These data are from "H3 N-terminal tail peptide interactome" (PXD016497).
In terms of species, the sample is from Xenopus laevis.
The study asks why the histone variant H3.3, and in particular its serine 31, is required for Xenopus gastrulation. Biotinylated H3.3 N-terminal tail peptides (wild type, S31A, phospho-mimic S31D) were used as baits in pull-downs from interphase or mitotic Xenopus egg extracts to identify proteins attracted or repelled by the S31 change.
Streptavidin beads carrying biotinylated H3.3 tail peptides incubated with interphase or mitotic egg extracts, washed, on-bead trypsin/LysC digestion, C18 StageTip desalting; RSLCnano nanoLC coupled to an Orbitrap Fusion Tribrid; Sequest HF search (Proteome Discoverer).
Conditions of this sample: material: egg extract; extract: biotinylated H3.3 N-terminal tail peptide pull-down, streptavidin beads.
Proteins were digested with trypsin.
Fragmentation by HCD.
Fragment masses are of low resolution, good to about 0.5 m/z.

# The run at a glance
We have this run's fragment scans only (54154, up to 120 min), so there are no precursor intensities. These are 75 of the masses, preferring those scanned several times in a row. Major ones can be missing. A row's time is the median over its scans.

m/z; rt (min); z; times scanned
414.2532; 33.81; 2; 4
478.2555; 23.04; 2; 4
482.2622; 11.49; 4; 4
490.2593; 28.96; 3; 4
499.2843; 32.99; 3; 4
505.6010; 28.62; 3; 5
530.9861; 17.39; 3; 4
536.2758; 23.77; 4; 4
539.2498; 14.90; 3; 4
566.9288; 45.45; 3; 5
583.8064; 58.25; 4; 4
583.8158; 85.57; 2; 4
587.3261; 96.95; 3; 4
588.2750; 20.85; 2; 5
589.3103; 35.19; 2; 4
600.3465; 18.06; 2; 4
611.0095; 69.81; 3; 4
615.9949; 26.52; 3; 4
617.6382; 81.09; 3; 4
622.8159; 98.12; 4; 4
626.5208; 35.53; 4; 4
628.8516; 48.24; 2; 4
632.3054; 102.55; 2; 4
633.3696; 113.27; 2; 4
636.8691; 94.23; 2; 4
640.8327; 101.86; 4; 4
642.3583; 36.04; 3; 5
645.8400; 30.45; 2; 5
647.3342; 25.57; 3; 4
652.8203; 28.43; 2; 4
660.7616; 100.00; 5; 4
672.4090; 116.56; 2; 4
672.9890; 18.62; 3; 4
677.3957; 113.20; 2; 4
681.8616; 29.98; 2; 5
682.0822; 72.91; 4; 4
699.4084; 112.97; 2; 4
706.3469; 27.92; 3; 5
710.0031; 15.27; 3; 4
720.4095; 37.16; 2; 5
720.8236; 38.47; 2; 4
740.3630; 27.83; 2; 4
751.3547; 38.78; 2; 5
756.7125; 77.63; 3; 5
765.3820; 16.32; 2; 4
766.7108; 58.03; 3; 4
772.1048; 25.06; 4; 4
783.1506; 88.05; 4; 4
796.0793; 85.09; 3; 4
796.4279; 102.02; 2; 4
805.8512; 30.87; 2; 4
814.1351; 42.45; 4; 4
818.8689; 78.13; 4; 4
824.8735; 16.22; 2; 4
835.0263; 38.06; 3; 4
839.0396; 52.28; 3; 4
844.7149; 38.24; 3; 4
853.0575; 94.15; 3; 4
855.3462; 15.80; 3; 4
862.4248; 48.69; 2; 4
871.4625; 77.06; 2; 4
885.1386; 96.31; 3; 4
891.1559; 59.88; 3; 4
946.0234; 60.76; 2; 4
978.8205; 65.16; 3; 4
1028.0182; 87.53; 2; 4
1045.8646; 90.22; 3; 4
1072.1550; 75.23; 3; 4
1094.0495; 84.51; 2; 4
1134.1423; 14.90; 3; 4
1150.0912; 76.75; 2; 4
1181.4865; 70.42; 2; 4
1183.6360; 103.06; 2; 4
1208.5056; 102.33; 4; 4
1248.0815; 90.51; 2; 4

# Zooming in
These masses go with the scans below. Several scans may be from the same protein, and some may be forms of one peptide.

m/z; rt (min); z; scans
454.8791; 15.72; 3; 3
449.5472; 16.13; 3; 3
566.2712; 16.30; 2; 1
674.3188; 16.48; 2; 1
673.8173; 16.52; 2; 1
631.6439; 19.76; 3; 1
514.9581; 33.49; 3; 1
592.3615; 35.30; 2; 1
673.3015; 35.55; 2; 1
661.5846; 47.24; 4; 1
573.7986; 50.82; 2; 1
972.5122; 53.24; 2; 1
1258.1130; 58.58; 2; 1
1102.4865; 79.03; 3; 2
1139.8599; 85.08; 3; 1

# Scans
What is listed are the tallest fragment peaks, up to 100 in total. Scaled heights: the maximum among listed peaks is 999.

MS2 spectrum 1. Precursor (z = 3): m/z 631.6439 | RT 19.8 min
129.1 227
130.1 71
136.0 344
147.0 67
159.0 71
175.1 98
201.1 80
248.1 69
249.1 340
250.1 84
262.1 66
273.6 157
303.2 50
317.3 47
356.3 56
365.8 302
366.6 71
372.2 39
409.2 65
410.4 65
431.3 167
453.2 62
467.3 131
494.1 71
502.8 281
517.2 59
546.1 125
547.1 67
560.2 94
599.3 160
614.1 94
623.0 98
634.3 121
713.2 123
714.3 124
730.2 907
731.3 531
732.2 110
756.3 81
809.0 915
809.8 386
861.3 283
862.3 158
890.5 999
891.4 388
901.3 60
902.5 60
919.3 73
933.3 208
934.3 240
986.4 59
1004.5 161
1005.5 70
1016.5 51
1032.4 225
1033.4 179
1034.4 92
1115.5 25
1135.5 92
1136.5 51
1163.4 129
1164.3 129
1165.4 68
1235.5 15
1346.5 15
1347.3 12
Likeliest peptide: IYGGRQSNGVMPSHFSR [0.99]
From: Small ribosomal subunit protein eS19 (XELAEV_18003966mg, A0AA97PYN5)
Explained peaks: 175.1 [y1+] | 262.1 [y2+] | 409.2 [y3+] | 546.1 [y4+] | 273.6 [y4++] | 730.2 [y6+] | 365.8 [y6++] | 861.3 [y7+] | 431.3 [y7++] | 1346.5 [y12+] | 809.0 [y15++] | 890.5 [y16++] | 933.3 [b9+] | 467.3 [b9++] | 1032.4 [b10+] | 517.2 [b10++] | 1163.4 [b11+] | 713.2 [y6-NH3+] | 249.1 [a2+] | 1135.5 [a11+] | 136.0 [Imm-Y] | 731.3 [y6+ 13C] | 862.3 [y7+ 13C] | 1033.4 [b10+ 13C] | 1347.3 [y12+ 13C]

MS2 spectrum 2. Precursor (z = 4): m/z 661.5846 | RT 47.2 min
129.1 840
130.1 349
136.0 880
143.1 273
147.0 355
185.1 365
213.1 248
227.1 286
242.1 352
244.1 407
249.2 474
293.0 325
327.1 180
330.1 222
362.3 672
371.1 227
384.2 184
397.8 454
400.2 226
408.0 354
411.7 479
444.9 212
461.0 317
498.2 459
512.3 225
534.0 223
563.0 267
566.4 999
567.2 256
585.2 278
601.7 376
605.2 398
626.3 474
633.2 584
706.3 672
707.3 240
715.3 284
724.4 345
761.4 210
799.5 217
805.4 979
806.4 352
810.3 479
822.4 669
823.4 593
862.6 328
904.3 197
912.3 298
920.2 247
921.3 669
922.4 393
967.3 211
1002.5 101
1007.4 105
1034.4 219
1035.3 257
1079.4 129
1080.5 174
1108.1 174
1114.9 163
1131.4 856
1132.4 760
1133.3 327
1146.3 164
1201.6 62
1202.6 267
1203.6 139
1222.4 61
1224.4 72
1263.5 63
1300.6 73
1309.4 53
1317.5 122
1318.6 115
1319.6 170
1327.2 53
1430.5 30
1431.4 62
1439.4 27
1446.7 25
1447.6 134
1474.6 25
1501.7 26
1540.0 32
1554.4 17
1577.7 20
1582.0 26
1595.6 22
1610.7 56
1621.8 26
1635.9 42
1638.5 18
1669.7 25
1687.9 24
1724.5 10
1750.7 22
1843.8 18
Likeliest peptide: AAKEPEPVVLYEDAPDNVTSADGKK [0.99]
From: exodeoxyribonuclease III (XELAEV_18010314mg, A0A974I1U5)
Explained peaks: 147.0 [y1+] | 605.2 [y6+] | 706.3 [y7+] | 1034.4 [y10+] | 1131.4 [y11+] | 566.4 [y11++] | 1202.6 [y12+] | 601.7 [y12++] | 1317.5 [y13+] | 1446.7 [y14+] | 143.1 [b2+] | 400.2 [b4+] | 249.2 [b5++] | 626.3 [b6+] | 362.3 [b7++] | 822.4 [b8+] | 411.7 [b8++] | 920.2 [b17++] | 129.1 [y1-H2O+] | 1300.6 [y13-NH3+] | 904.3 [b9-NH3+] | 136.0 [Imm-Y] | 707.3 [y7+ 13C] | 1132.4 [y11+ 13C] | 1203.6 [y12+ 13C] | 1318.6 [y13+ 13C]

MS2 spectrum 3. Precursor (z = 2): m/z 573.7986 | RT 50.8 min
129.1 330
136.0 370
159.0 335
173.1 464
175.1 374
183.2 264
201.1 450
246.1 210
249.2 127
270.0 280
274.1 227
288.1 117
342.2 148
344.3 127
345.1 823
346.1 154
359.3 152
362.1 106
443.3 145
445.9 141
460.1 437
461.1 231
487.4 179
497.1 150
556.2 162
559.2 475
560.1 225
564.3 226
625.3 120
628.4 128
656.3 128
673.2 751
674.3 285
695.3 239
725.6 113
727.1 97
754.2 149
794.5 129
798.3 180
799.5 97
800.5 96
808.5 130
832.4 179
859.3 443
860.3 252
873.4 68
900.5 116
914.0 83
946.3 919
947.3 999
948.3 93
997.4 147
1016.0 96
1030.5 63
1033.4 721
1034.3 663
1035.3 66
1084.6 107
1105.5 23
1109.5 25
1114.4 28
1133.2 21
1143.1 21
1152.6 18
Likeliest peptide: ISSWNVDGIR [0.99]
From: exodeoxyribonuclease III (XELAEV_18010314mg, A0A974I1U5)
Explained peaks: 175.1 [y1+] | 345.1 [y3+] | 460.1 [y4+] | 559.2 [y5+] | 673.2 [y6+] | 859.3 [y7+] | 946.3 [y8+] | 1033.4 [y9+] | 201.1 [b2+] | 270.0 [b3-H2O+] | 173.1 [a2+] | 288.1 [b3+ or y2+] | 159.0 [Imm-W] | 560.1 [y5+ 13C] | 674.3 [y6+ 13C] | 860.3 [y7+ 13C]

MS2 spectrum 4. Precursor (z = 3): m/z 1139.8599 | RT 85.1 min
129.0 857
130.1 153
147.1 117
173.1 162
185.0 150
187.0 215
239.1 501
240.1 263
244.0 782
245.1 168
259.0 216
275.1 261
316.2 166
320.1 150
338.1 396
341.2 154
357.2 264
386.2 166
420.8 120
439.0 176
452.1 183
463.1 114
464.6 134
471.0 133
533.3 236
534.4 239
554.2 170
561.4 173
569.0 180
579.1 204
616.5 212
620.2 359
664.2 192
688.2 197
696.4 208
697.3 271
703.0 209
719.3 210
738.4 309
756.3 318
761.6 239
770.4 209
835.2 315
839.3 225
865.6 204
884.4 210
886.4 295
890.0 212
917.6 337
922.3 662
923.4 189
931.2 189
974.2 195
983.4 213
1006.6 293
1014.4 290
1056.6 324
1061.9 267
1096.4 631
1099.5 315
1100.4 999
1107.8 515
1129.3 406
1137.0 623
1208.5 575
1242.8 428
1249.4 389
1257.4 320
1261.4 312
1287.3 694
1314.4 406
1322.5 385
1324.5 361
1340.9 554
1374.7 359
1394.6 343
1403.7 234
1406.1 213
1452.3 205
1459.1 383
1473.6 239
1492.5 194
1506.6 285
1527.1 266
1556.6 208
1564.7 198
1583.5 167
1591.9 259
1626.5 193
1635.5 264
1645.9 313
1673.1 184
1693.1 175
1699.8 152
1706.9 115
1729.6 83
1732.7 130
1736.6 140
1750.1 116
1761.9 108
Likeliest peptide: unknown

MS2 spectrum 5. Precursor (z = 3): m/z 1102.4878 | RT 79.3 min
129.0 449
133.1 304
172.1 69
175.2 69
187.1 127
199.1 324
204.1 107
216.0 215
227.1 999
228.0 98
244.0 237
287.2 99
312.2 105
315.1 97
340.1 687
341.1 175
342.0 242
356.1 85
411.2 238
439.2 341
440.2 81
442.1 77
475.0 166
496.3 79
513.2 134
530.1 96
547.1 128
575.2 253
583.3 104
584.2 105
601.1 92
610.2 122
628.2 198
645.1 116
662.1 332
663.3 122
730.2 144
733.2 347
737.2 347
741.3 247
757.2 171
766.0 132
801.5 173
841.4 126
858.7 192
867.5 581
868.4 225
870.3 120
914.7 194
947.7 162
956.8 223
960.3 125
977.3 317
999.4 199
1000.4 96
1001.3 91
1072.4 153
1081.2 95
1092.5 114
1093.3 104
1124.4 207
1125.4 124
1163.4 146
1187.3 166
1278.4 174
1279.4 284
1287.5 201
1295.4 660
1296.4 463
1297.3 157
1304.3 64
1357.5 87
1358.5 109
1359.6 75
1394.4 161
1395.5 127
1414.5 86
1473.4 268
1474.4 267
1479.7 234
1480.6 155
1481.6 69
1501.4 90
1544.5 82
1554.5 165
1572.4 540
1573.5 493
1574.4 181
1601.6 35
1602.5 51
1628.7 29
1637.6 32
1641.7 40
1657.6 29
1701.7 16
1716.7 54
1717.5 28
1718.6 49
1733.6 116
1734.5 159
Likeliest peptide: ASKPEDIEEEDDDVPELVGNFDEASKNEAN [0.99]
From: Transcription factor BTF3 homolog 4 (btf3l4, Q4KLF5)
Explained peaks: 133.1 [y1+] | 204.1 [y2+] | 575.2 [y5+] | 662.1 [y6+] | 733.2 [y7+] | 977.3 [y9+] | 1124.4 [y10+] | 1295.4 [y12+] | 1394.4 [y13+] | 1733.6 [y16+] | 867.5 [y16++] | 287.2 [b3+] | 513.2 [b5+] | 628.2 [b6+] | 741.3 [b7+] | 870.3 [b8+] | 999.4 [b9+] | 1358.5 [b12+] | 1473.4 [b13+] | 737.2 [b13++] | 1572.4 [b14+] | 956.8 [b17++] | 1287.5 [b23++] | 645.1 [y6-NH3+] | 960.3 [y9-NH3+] | 1716.7 [y16-NH3+] | 610.2 [b6-H2O+] | 1554.5 [b14-H2O+] | 356.1 [a4+] | 1544.5 [a14+] | 1357.5 [b25-NH3++ or b25-H2O++] | 663.3 [y6+ 13C] | 1000.4 [b9+ 13C] | 1125.4 [y10+ 13C] | 1296.4 [y12+ 13C] | 1359.6 [b12+ 13C] | 1395.5 [y13+ 13C] | 1474.4 [b13+ 13C] | 1573.5 [b14+ 13C] | 1717.5 [y16-NH3+ 13C]

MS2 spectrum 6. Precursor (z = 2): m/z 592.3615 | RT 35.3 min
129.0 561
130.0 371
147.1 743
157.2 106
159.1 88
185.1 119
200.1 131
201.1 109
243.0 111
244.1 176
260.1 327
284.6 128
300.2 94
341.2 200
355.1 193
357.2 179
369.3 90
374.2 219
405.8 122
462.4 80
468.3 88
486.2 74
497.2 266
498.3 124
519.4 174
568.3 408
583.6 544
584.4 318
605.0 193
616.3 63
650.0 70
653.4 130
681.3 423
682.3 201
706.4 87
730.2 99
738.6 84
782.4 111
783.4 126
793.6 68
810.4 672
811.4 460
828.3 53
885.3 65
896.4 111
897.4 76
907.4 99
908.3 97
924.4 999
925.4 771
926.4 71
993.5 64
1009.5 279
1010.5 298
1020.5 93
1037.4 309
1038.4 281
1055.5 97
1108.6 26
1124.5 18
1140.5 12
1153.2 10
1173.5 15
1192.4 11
Likeliest peptide: RVLQALENLK [0.98]
From: a variant or close relative of Small ribosomal subunit protein eS19 (XELAEV_18003966mg, A0AA97PYN5)
Explained peaks: 147.1 [y1+] | 260.1 [y2+] | 374.2 [y3+] | 616.3 [y5+] | 369.3 [b3+] | 497.2 [b4+] | 568.3 [b5+] | 284.6 [b5++] | 681.3 [b6+] | 810.4 [b7+] | 405.8 [b7++] | 924.4 [b8+] | 1037.4 [b9+] | 519.4 [b9++] | 243.0 [y2-NH3+] | 357.2 [y3-NH3+] | 486.2 [y4-NH3+] | 1010.5 [y9-NH3+] | 907.4 [b8-NH3+] | 1020.5 [b9-NH3+] | 129.0 [a1+] | 341.2 [a3+] | 653.4 [a6+] | 782.4 [a7+] | 896.4 [a8+] | 1009.5 [y9-H2O+ or a9+] | 583.6 [prec-H2O++] | 682.3 [b6+ 13C]

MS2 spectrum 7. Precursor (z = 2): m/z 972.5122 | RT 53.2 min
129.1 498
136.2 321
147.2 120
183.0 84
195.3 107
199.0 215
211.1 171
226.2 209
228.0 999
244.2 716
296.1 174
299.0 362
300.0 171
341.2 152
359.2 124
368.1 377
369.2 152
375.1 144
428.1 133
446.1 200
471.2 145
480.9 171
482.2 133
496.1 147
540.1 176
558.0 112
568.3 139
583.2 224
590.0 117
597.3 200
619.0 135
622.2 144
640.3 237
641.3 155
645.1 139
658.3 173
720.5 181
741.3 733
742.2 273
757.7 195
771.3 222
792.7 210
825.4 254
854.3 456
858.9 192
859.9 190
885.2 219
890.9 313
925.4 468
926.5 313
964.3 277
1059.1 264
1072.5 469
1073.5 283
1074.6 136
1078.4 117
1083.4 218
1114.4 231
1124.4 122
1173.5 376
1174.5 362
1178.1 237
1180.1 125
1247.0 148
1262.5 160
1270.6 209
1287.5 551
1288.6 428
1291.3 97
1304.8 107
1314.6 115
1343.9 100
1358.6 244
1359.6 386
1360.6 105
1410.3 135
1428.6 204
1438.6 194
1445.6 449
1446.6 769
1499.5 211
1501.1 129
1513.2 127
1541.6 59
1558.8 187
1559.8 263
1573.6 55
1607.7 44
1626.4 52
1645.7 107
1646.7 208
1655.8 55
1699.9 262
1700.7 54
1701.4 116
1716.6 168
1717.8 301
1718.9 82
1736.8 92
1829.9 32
Likeliest peptide: VQASLSANTFAITGHAEVK [0.99]
From: Transcription factor BTF3 homolog 4 (btf3l4, Q4KLF5)
Explained peaks: 375.1 [y3+] | 446.1 [y4+] | 583.2 [y5+] | 741.3 [y7+] | 854.3 [y8+] | 925.4 [y9+] | 1072.5 [y10+] | 1173.5 [y11+] | 1287.5 [y12+] | 1358.6 [y13+] | 1445.6 [y14+] | 1558.8 [y15+] | 1645.7 [y16+] | 858.9 [y17++] | 228.0 [b2+] | 299.0 [b3+] | 771.3 [b8+] | 129.1 [y1-H2O+] | 428.1 [y4-H2O+] | 622.2 [y6-H2O+] | 1270.6 [y12-NH3+] | 1428.6 [y14-NH3+] | 368.1 [b4-H2O+] | 482.2 [b5-NH3+] | 568.3 [b6-H2O+] | 471.2 [a5+] | 640.3 [y6+ or b7-NH3+] | 742.2 [y7+ 13C] | 926.5 [y9+ 13C] | 1073.5 [y10+ 13C] | 1288.6 [y12+ 13C]

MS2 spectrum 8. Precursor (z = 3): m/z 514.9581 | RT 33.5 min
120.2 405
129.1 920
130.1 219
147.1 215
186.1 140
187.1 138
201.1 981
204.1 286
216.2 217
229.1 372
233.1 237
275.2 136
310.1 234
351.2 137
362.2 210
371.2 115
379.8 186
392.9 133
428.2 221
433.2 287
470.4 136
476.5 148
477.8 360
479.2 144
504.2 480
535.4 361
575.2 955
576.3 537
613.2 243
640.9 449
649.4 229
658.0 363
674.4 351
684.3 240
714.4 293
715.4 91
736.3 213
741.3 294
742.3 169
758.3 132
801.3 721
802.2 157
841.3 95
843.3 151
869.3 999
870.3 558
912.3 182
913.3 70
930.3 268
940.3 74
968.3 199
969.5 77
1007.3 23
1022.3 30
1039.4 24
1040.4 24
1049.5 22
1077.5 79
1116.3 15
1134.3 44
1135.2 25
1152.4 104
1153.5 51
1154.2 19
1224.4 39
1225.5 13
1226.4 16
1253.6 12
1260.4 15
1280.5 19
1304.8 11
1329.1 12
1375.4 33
Likeliest peptide: DLDRIAGQVAAASKK [0.99]
From: Small ribosomal subunit protein eS19 (XELAEV_18003966mg, A0AA97PYN5)
Explained peaks: 147.1 [y1+] | 275.2 [y2+] | 362.2 [y3+] | 433.2 [y4+] | 504.2 [y5+] | 575.2 [y6+] | 674.4 [y7+] | 930.3 [y10+] | 658.0 [y13++] | 714.4 [y14++] | 229.1 [b2+] | 613.2 [b5+] | 684.3 [b6+] | 741.3 [b7+] | 371.2 [b7++] | 869.3 [b8+] | 968.3 [b9+] | 1039.4 [b10+] | 129.1 [y1-H2O+] | 1022.3 [b10-NH3+] | 201.1 [a2+] | 476.5 [y14+++ or b9-NH3++] | 742.3 [b7+ 13C] | 870.3 [b8+ 13C] | 969.5 [b9+ 13C]

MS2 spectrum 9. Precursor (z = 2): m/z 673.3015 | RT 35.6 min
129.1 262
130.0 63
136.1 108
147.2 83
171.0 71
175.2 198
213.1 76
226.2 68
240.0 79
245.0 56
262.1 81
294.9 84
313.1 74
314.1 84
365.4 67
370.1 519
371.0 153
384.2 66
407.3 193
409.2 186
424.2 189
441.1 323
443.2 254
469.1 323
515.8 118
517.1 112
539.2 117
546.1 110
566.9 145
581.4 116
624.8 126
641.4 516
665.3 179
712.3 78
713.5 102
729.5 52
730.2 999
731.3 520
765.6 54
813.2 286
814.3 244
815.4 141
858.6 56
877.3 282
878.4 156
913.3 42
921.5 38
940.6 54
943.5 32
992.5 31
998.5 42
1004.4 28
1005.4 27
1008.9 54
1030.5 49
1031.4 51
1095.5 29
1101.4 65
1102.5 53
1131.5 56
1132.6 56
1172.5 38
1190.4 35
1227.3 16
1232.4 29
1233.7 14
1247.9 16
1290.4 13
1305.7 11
Compared with scan 1, the neutral mass is about 547.32 Da lighter. The peaks in common include that scan's y1+, y2+, y3+, y4+ and y6+.
Likeliest peptide: [-17.0265]-QSNGVM[+15.9949]PSHFSR [0.99]
From: Small ribosomal subunit protein eS19 (XELAEV_18003966mg, A0AA97PYN5)
Explained peaks: 175.2 [y1+] | 262.1 [y2+] | 409.2 [y3+] | 546.1 [y4+] | 730.2 [y6+] | 877.3 [y7+] | 517.1 [y9++] | 313.1 [b3+] | 370.1 [b4+] | 469.1 [b5+] | 245.0 [y2-NH3+] | 712.3 [y6-H2O+] | 171.0 [a2+] | 441.1 [a5+] | 371.0 [b4+ 13C] | 731.3 [y6+ 13C] | 878.4 [y7+ 13C]

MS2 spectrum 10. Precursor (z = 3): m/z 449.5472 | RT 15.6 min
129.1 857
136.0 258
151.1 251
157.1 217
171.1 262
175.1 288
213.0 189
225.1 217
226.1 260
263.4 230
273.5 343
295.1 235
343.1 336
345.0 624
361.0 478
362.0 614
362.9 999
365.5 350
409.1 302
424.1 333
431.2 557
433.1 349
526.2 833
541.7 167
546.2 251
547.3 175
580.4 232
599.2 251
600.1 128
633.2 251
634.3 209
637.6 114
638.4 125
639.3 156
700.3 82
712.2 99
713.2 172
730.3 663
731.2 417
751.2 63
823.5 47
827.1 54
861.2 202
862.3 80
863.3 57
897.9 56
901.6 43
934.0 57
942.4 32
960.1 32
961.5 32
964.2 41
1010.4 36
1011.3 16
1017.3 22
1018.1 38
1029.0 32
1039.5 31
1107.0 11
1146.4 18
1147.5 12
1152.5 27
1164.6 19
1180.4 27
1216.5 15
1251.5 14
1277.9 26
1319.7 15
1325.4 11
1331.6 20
Compared with scan 1, this peptide measures about 546.29 Da lighter. Recurring here: that scan's y1+, y3+, y4+, y4++, y6+, y6++, y7+ and y7++.
Likeliest peptide: QSNGVMPSHFSR [0.99]
From: Small ribosomal subunit protein eS19 (XELAEV_18003966mg, A0AA97PYN5)
Explained peaks: 175.1 [y1+] | 409.1 [y3+] | 546.2 [y4+] | 273.5 [y4++] | 633.2 [y5+] | 730.3 [y6+] | 365.5 [y6++] | 861.2 [y7+] | 431.2 [y7++] | 157.1 [y1-H2O+] | 942.4 [y8-H2O+] | 599.2 [b6-H2O+] | 600.1 [b6-H2O+ 13C] | 862.3 [y7+ 13C]

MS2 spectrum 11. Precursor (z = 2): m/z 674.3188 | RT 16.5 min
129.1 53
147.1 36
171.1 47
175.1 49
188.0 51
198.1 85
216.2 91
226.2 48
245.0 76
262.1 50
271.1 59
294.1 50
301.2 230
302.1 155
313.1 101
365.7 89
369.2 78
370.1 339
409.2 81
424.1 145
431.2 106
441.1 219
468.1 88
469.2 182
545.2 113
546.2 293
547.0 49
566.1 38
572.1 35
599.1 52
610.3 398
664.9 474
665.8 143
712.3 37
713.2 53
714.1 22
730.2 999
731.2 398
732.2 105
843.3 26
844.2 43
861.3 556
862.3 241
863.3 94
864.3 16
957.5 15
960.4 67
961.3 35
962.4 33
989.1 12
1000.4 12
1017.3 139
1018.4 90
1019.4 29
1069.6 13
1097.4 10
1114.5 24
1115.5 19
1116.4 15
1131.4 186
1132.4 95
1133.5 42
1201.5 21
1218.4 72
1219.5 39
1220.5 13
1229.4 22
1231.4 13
Likeliest peptide: QSNGVMPSHFSR picked at isotope +1 [0.99]
From: Small ribosomal subunit protein eS19 (XELAEV_18003966mg, A0AA97PYN5)
Explained peaks: 175.1 [y1+] | 262.1 [y2+] | 409.2 [y3+] | 546.2 [y4+] | 730.2 [y6+] | 365.7 [y6++] | 861.3 [y7+] | 431.2 [y7++] | 960.4 [y8+] | 1017.3 [y9+] | 1131.4 [y10+] | 566.1 [y10++] | 1218.4 [y11+] | 610.3 [y11++] | 216.2 [b2+] | 245.0 [y2-NH3+] | 712.3 [y6-H2O+] | 713.2 [y6-NH3+] | 843.3 [y7-H2O+] | 844.2 [y7-NH3+] | 1114.5 [y10-NH3+] | 1201.5 [y11-NH3+] | 198.1 [b2-H2O+] | 313.1 [b3-NH3+] | 370.1 [b4-NH3+] | 468.1 [b5-H2O+] | 469.2 [b5-NH3+] | 599.1 [b6-H2O+] | 188.0 [a2+] | 664.9 [prec-H2O++] | 547.0 [y4+ 13C] | 731.2 [y6+ 13C] | 862.3 [y7+ 13C] | 961.3 [y8+ 13C] | 1018.4 [y9+ 13C] | 1115.5 [y10-NH3+ 13C] | 1132.4 [y10+ 13C] | 1219.5 [y11+ 13C]

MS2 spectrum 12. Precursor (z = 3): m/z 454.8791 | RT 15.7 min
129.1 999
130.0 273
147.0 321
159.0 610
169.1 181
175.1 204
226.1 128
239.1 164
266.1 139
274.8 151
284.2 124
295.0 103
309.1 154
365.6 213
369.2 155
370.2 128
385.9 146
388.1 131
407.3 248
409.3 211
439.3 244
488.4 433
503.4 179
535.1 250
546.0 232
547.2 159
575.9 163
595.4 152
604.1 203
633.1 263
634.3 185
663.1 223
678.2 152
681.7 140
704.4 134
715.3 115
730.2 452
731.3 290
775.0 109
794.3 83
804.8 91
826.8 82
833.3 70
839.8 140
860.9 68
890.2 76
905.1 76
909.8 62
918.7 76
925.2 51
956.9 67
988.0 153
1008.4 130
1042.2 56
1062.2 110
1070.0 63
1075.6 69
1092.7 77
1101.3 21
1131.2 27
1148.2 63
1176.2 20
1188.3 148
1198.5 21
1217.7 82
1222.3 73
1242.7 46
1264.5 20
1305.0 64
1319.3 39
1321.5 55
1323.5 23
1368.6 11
Against scan 10, this peptide measures about 16.00 Da heavier. The peaks in common include scan 10's y1+ and y4+. Moved by the same mass, divided by the ion's charge: that scan's y7++ to 439.3.
Likeliest peptide: QSNGVM[+15.9949]PSHFSR [0.99]
From: Small ribosomal subunit protein eS19 (XELAEV_18003966mg, A0AA97PYN5)
Explained peaks: 175.1 [y1+] | 546.0 [y4+] | 439.3 [y7++] | 488.4 [y8++] | 1101.3 [b10+] | 1188.3 [b11+] | 365.6 [y6++ or b7++] | 409.3 [b8++ or y3+] | 633.1 [y5+ or b6+] | 730.2 [y6+ or b7+]

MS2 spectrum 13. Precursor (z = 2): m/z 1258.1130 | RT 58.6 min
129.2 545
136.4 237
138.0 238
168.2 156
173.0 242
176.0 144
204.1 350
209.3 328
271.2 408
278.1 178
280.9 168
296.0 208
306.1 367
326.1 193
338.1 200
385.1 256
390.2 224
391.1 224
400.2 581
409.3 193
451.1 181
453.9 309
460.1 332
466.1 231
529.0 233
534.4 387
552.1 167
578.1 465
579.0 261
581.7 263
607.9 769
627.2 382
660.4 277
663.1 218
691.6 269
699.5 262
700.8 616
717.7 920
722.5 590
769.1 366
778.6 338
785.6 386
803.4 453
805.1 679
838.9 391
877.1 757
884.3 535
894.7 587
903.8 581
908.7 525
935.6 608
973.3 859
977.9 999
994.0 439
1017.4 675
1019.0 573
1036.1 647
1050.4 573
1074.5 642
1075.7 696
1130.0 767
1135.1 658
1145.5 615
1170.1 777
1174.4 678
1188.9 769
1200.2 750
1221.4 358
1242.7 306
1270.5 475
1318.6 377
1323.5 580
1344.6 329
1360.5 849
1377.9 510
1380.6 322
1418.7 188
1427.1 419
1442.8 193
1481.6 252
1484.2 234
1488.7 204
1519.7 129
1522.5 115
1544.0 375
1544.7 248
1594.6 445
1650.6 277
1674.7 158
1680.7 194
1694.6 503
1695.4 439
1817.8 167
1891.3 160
Compared with scan 2, the neutral mass is about 128.10 Da lighter. Shared peaks include that scan's b4+. Moved by the same mass: scan 2's y7+ to 578.1 (y6+ here), y12+ to 1074.5 (y11+ here), y14+ to 1318.6 (y13+ here).
Likeliest peptide: AAKEPEPVVLYEDAPDNVTSADGK [0.90]
From: exodeoxyribonuclease III (XELAEV_18010314mg, A0A974I1U5)
Explained peaks: 204.1 [y2+] | 390.2 [y4+] | 578.1 [y6+] | 1074.5 [y11+] | 1318.6 [y13+] | 1481.6 [y14+] | 1594.6 [y15+] | 271.2 [b3+] | 400.2 [b4+] | 129.2 [y1-H2O+]

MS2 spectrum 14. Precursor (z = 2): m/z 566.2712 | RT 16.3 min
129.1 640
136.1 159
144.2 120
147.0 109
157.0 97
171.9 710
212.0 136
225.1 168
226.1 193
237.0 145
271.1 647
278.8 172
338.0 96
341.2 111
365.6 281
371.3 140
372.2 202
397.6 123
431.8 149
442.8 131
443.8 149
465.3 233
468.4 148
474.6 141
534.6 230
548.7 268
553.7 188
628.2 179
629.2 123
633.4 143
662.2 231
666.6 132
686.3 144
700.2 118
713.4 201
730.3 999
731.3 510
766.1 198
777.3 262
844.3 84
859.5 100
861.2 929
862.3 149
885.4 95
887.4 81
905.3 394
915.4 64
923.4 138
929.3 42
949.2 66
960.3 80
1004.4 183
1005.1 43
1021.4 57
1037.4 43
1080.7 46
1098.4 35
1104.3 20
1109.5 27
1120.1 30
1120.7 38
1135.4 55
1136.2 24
Against scan 10, this peptide measures about 215.09 Da lighter. Recurring here: that scan's y5+, y6+, y6++ and y7+.
Likeliest peptide: NGVMPSHFSR [0.55]
From: Small ribosomal subunit protein eS19 (XELAEV_18003966mg, A0AA97PYN5), if the peptide is right
Explained peaks: 633.4 [y5+] | 730.3 [y6+] | 365.6 [y6++] | 861.2 [y7+] | 960.3 [y8+] | 171.9 [b2+] | 271.1 [b3+] | 157.0 [y1-H2O+] | 844.3 [y7-NH3+] | 144.2 [a2+] | 929.3 [a9+] | 731.3 [y6+ 13C] | 862.3 [y7+ 13C]

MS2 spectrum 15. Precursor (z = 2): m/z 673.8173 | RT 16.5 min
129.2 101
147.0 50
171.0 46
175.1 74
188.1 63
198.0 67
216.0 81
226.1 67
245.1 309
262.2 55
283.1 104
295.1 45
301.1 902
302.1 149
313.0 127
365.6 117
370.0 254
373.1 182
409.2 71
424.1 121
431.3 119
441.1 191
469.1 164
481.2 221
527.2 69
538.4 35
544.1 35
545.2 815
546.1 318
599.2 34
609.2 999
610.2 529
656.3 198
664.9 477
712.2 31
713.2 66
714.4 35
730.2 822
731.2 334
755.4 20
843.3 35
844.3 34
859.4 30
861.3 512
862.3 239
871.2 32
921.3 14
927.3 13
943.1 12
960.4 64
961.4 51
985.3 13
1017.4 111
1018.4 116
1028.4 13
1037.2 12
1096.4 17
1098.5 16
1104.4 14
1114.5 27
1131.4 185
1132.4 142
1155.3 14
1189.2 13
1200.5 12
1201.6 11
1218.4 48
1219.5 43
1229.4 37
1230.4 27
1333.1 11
Same neutral mass as scan 10, in a different charge state. The peaks in common include that scan's y1+, y3+, y6+, y6++, y7+ and y7++.
Likeliest peptide: QSNGVMPSHFSR [0.99]
From: Small ribosomal subunit protein eS19 (XELAEV_18003966mg, A0AA97PYN5)
Explained peaks: 175.1 [y1+] | 262.2 [y2+] | 409.2 [y3+] | 730.2 [y6+] | 365.6 [y6++] | 861.3 [y7+] | 431.3 [y7++] | 960.4 [y8+] | 481.2 [y8++] | 1017.4 [y9+] | 1131.4 [y10+] | 1218.4 [y11+] | 216.0 [b2+] | 245.1 [y2-NH3+] | 712.2 [y6-H2O+] | 713.2 [y6-NH3+] | 843.3 [y7-H2O+] | 1114.5 [y10-NH3+] | 1200.5 [y11-H2O+] | 198.0 [b2-H2O+] | 313.0 [b3-NH3+] | 370.0 [b4-NH3+] | 469.1 [b5-NH3+] | 599.2 [b6-H2O+] | 188.1 [a2+] | 664.9 [prec-H2O++] | 731.2 [y6+ 13C] | 862.3 [y7+ 13C] | 1132.4 [y10+ 13C] | 1219.5 [y11+ 13C]

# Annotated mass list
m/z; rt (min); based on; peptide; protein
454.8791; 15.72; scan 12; QSNGVM[+15.9949]PSHFSR; Small ribosomal subunit protein eS19 (A0AA97PYN5)
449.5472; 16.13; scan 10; QSNGVMPSHFSR; Small ribosomal subunit protein eS19 (A0AA97PYN5)
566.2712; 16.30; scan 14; NGVMPSHFSR (uncertain); Small ribosomal subunit protein eS19 (A0AA97PYN5), if the peptide is right
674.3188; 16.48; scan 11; QSNGVMPSHFSR picked at isotope +1; Small ribosomal subunit protein eS19 (A0AA97PYN5)
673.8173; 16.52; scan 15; QSNGVMPSHFSR; Small ribosomal subunit protein eS19 (A0AA97PYN5)
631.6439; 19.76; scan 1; IYGGRQSNGVMPSHFSR; Small ribosomal subunit protein eS19 (A0AA97PYN5)
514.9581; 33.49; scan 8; DLDRIAGQVAAASKK; Small ribosomal subunit protein eS19 (A0AA97PYN5)
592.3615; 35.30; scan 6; RVLQALENLK; a variant or close relative of Small ribosomal subunit protein eS19 (A0AA97PYN5)
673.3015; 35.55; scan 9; [-17.0265]-QSNGVM[+15.9949]PSHFSR; Small ribosomal subunit protein eS19 (A0AA97PYN5)
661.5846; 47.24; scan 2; AAKEPEPVVLYEDAPDNVTSADGKK; exodeoxyribonuclease III (A0A974I1U5)
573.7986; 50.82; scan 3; ISSWNVDGIR; exodeoxyribonuclease III (A0A974I1U5)
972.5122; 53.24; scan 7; VQASLSANTFAITGHAEVK; btf3l4
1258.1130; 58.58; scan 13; AAKEPEPVVLYEDAPDNVTSADGK; exodeoxyribonuclease III (A0A974I1U5)
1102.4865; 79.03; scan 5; ASKPEDIEEEDDDVPELVGNFDEASKNEAN; btf3l4
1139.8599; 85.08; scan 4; unknown; -

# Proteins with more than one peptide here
- Scans 1, 6, 8, 9, 10, 11, 12 and 15: 4 peptides of Small ribosomal subunit protein eS19 (XELAEV_18003966mg, A0AA97PYN5) or of its close relatives. Scan 14 may belong here too.
- Scans 2, 3 and 13: 3 peptides of exodeoxyribonuclease III (XELAEV_18010314mg, A0A974I1U5). These scans cover residues 67-91 and 96-105 of its 349 residues.
- Scans 5 and 7: 2 peptides of Transcription factor BTF3 homolog 4 (btf3l4, Q4KLF5). These scans cover residues 74-92 and 129-158 of its 158 residues.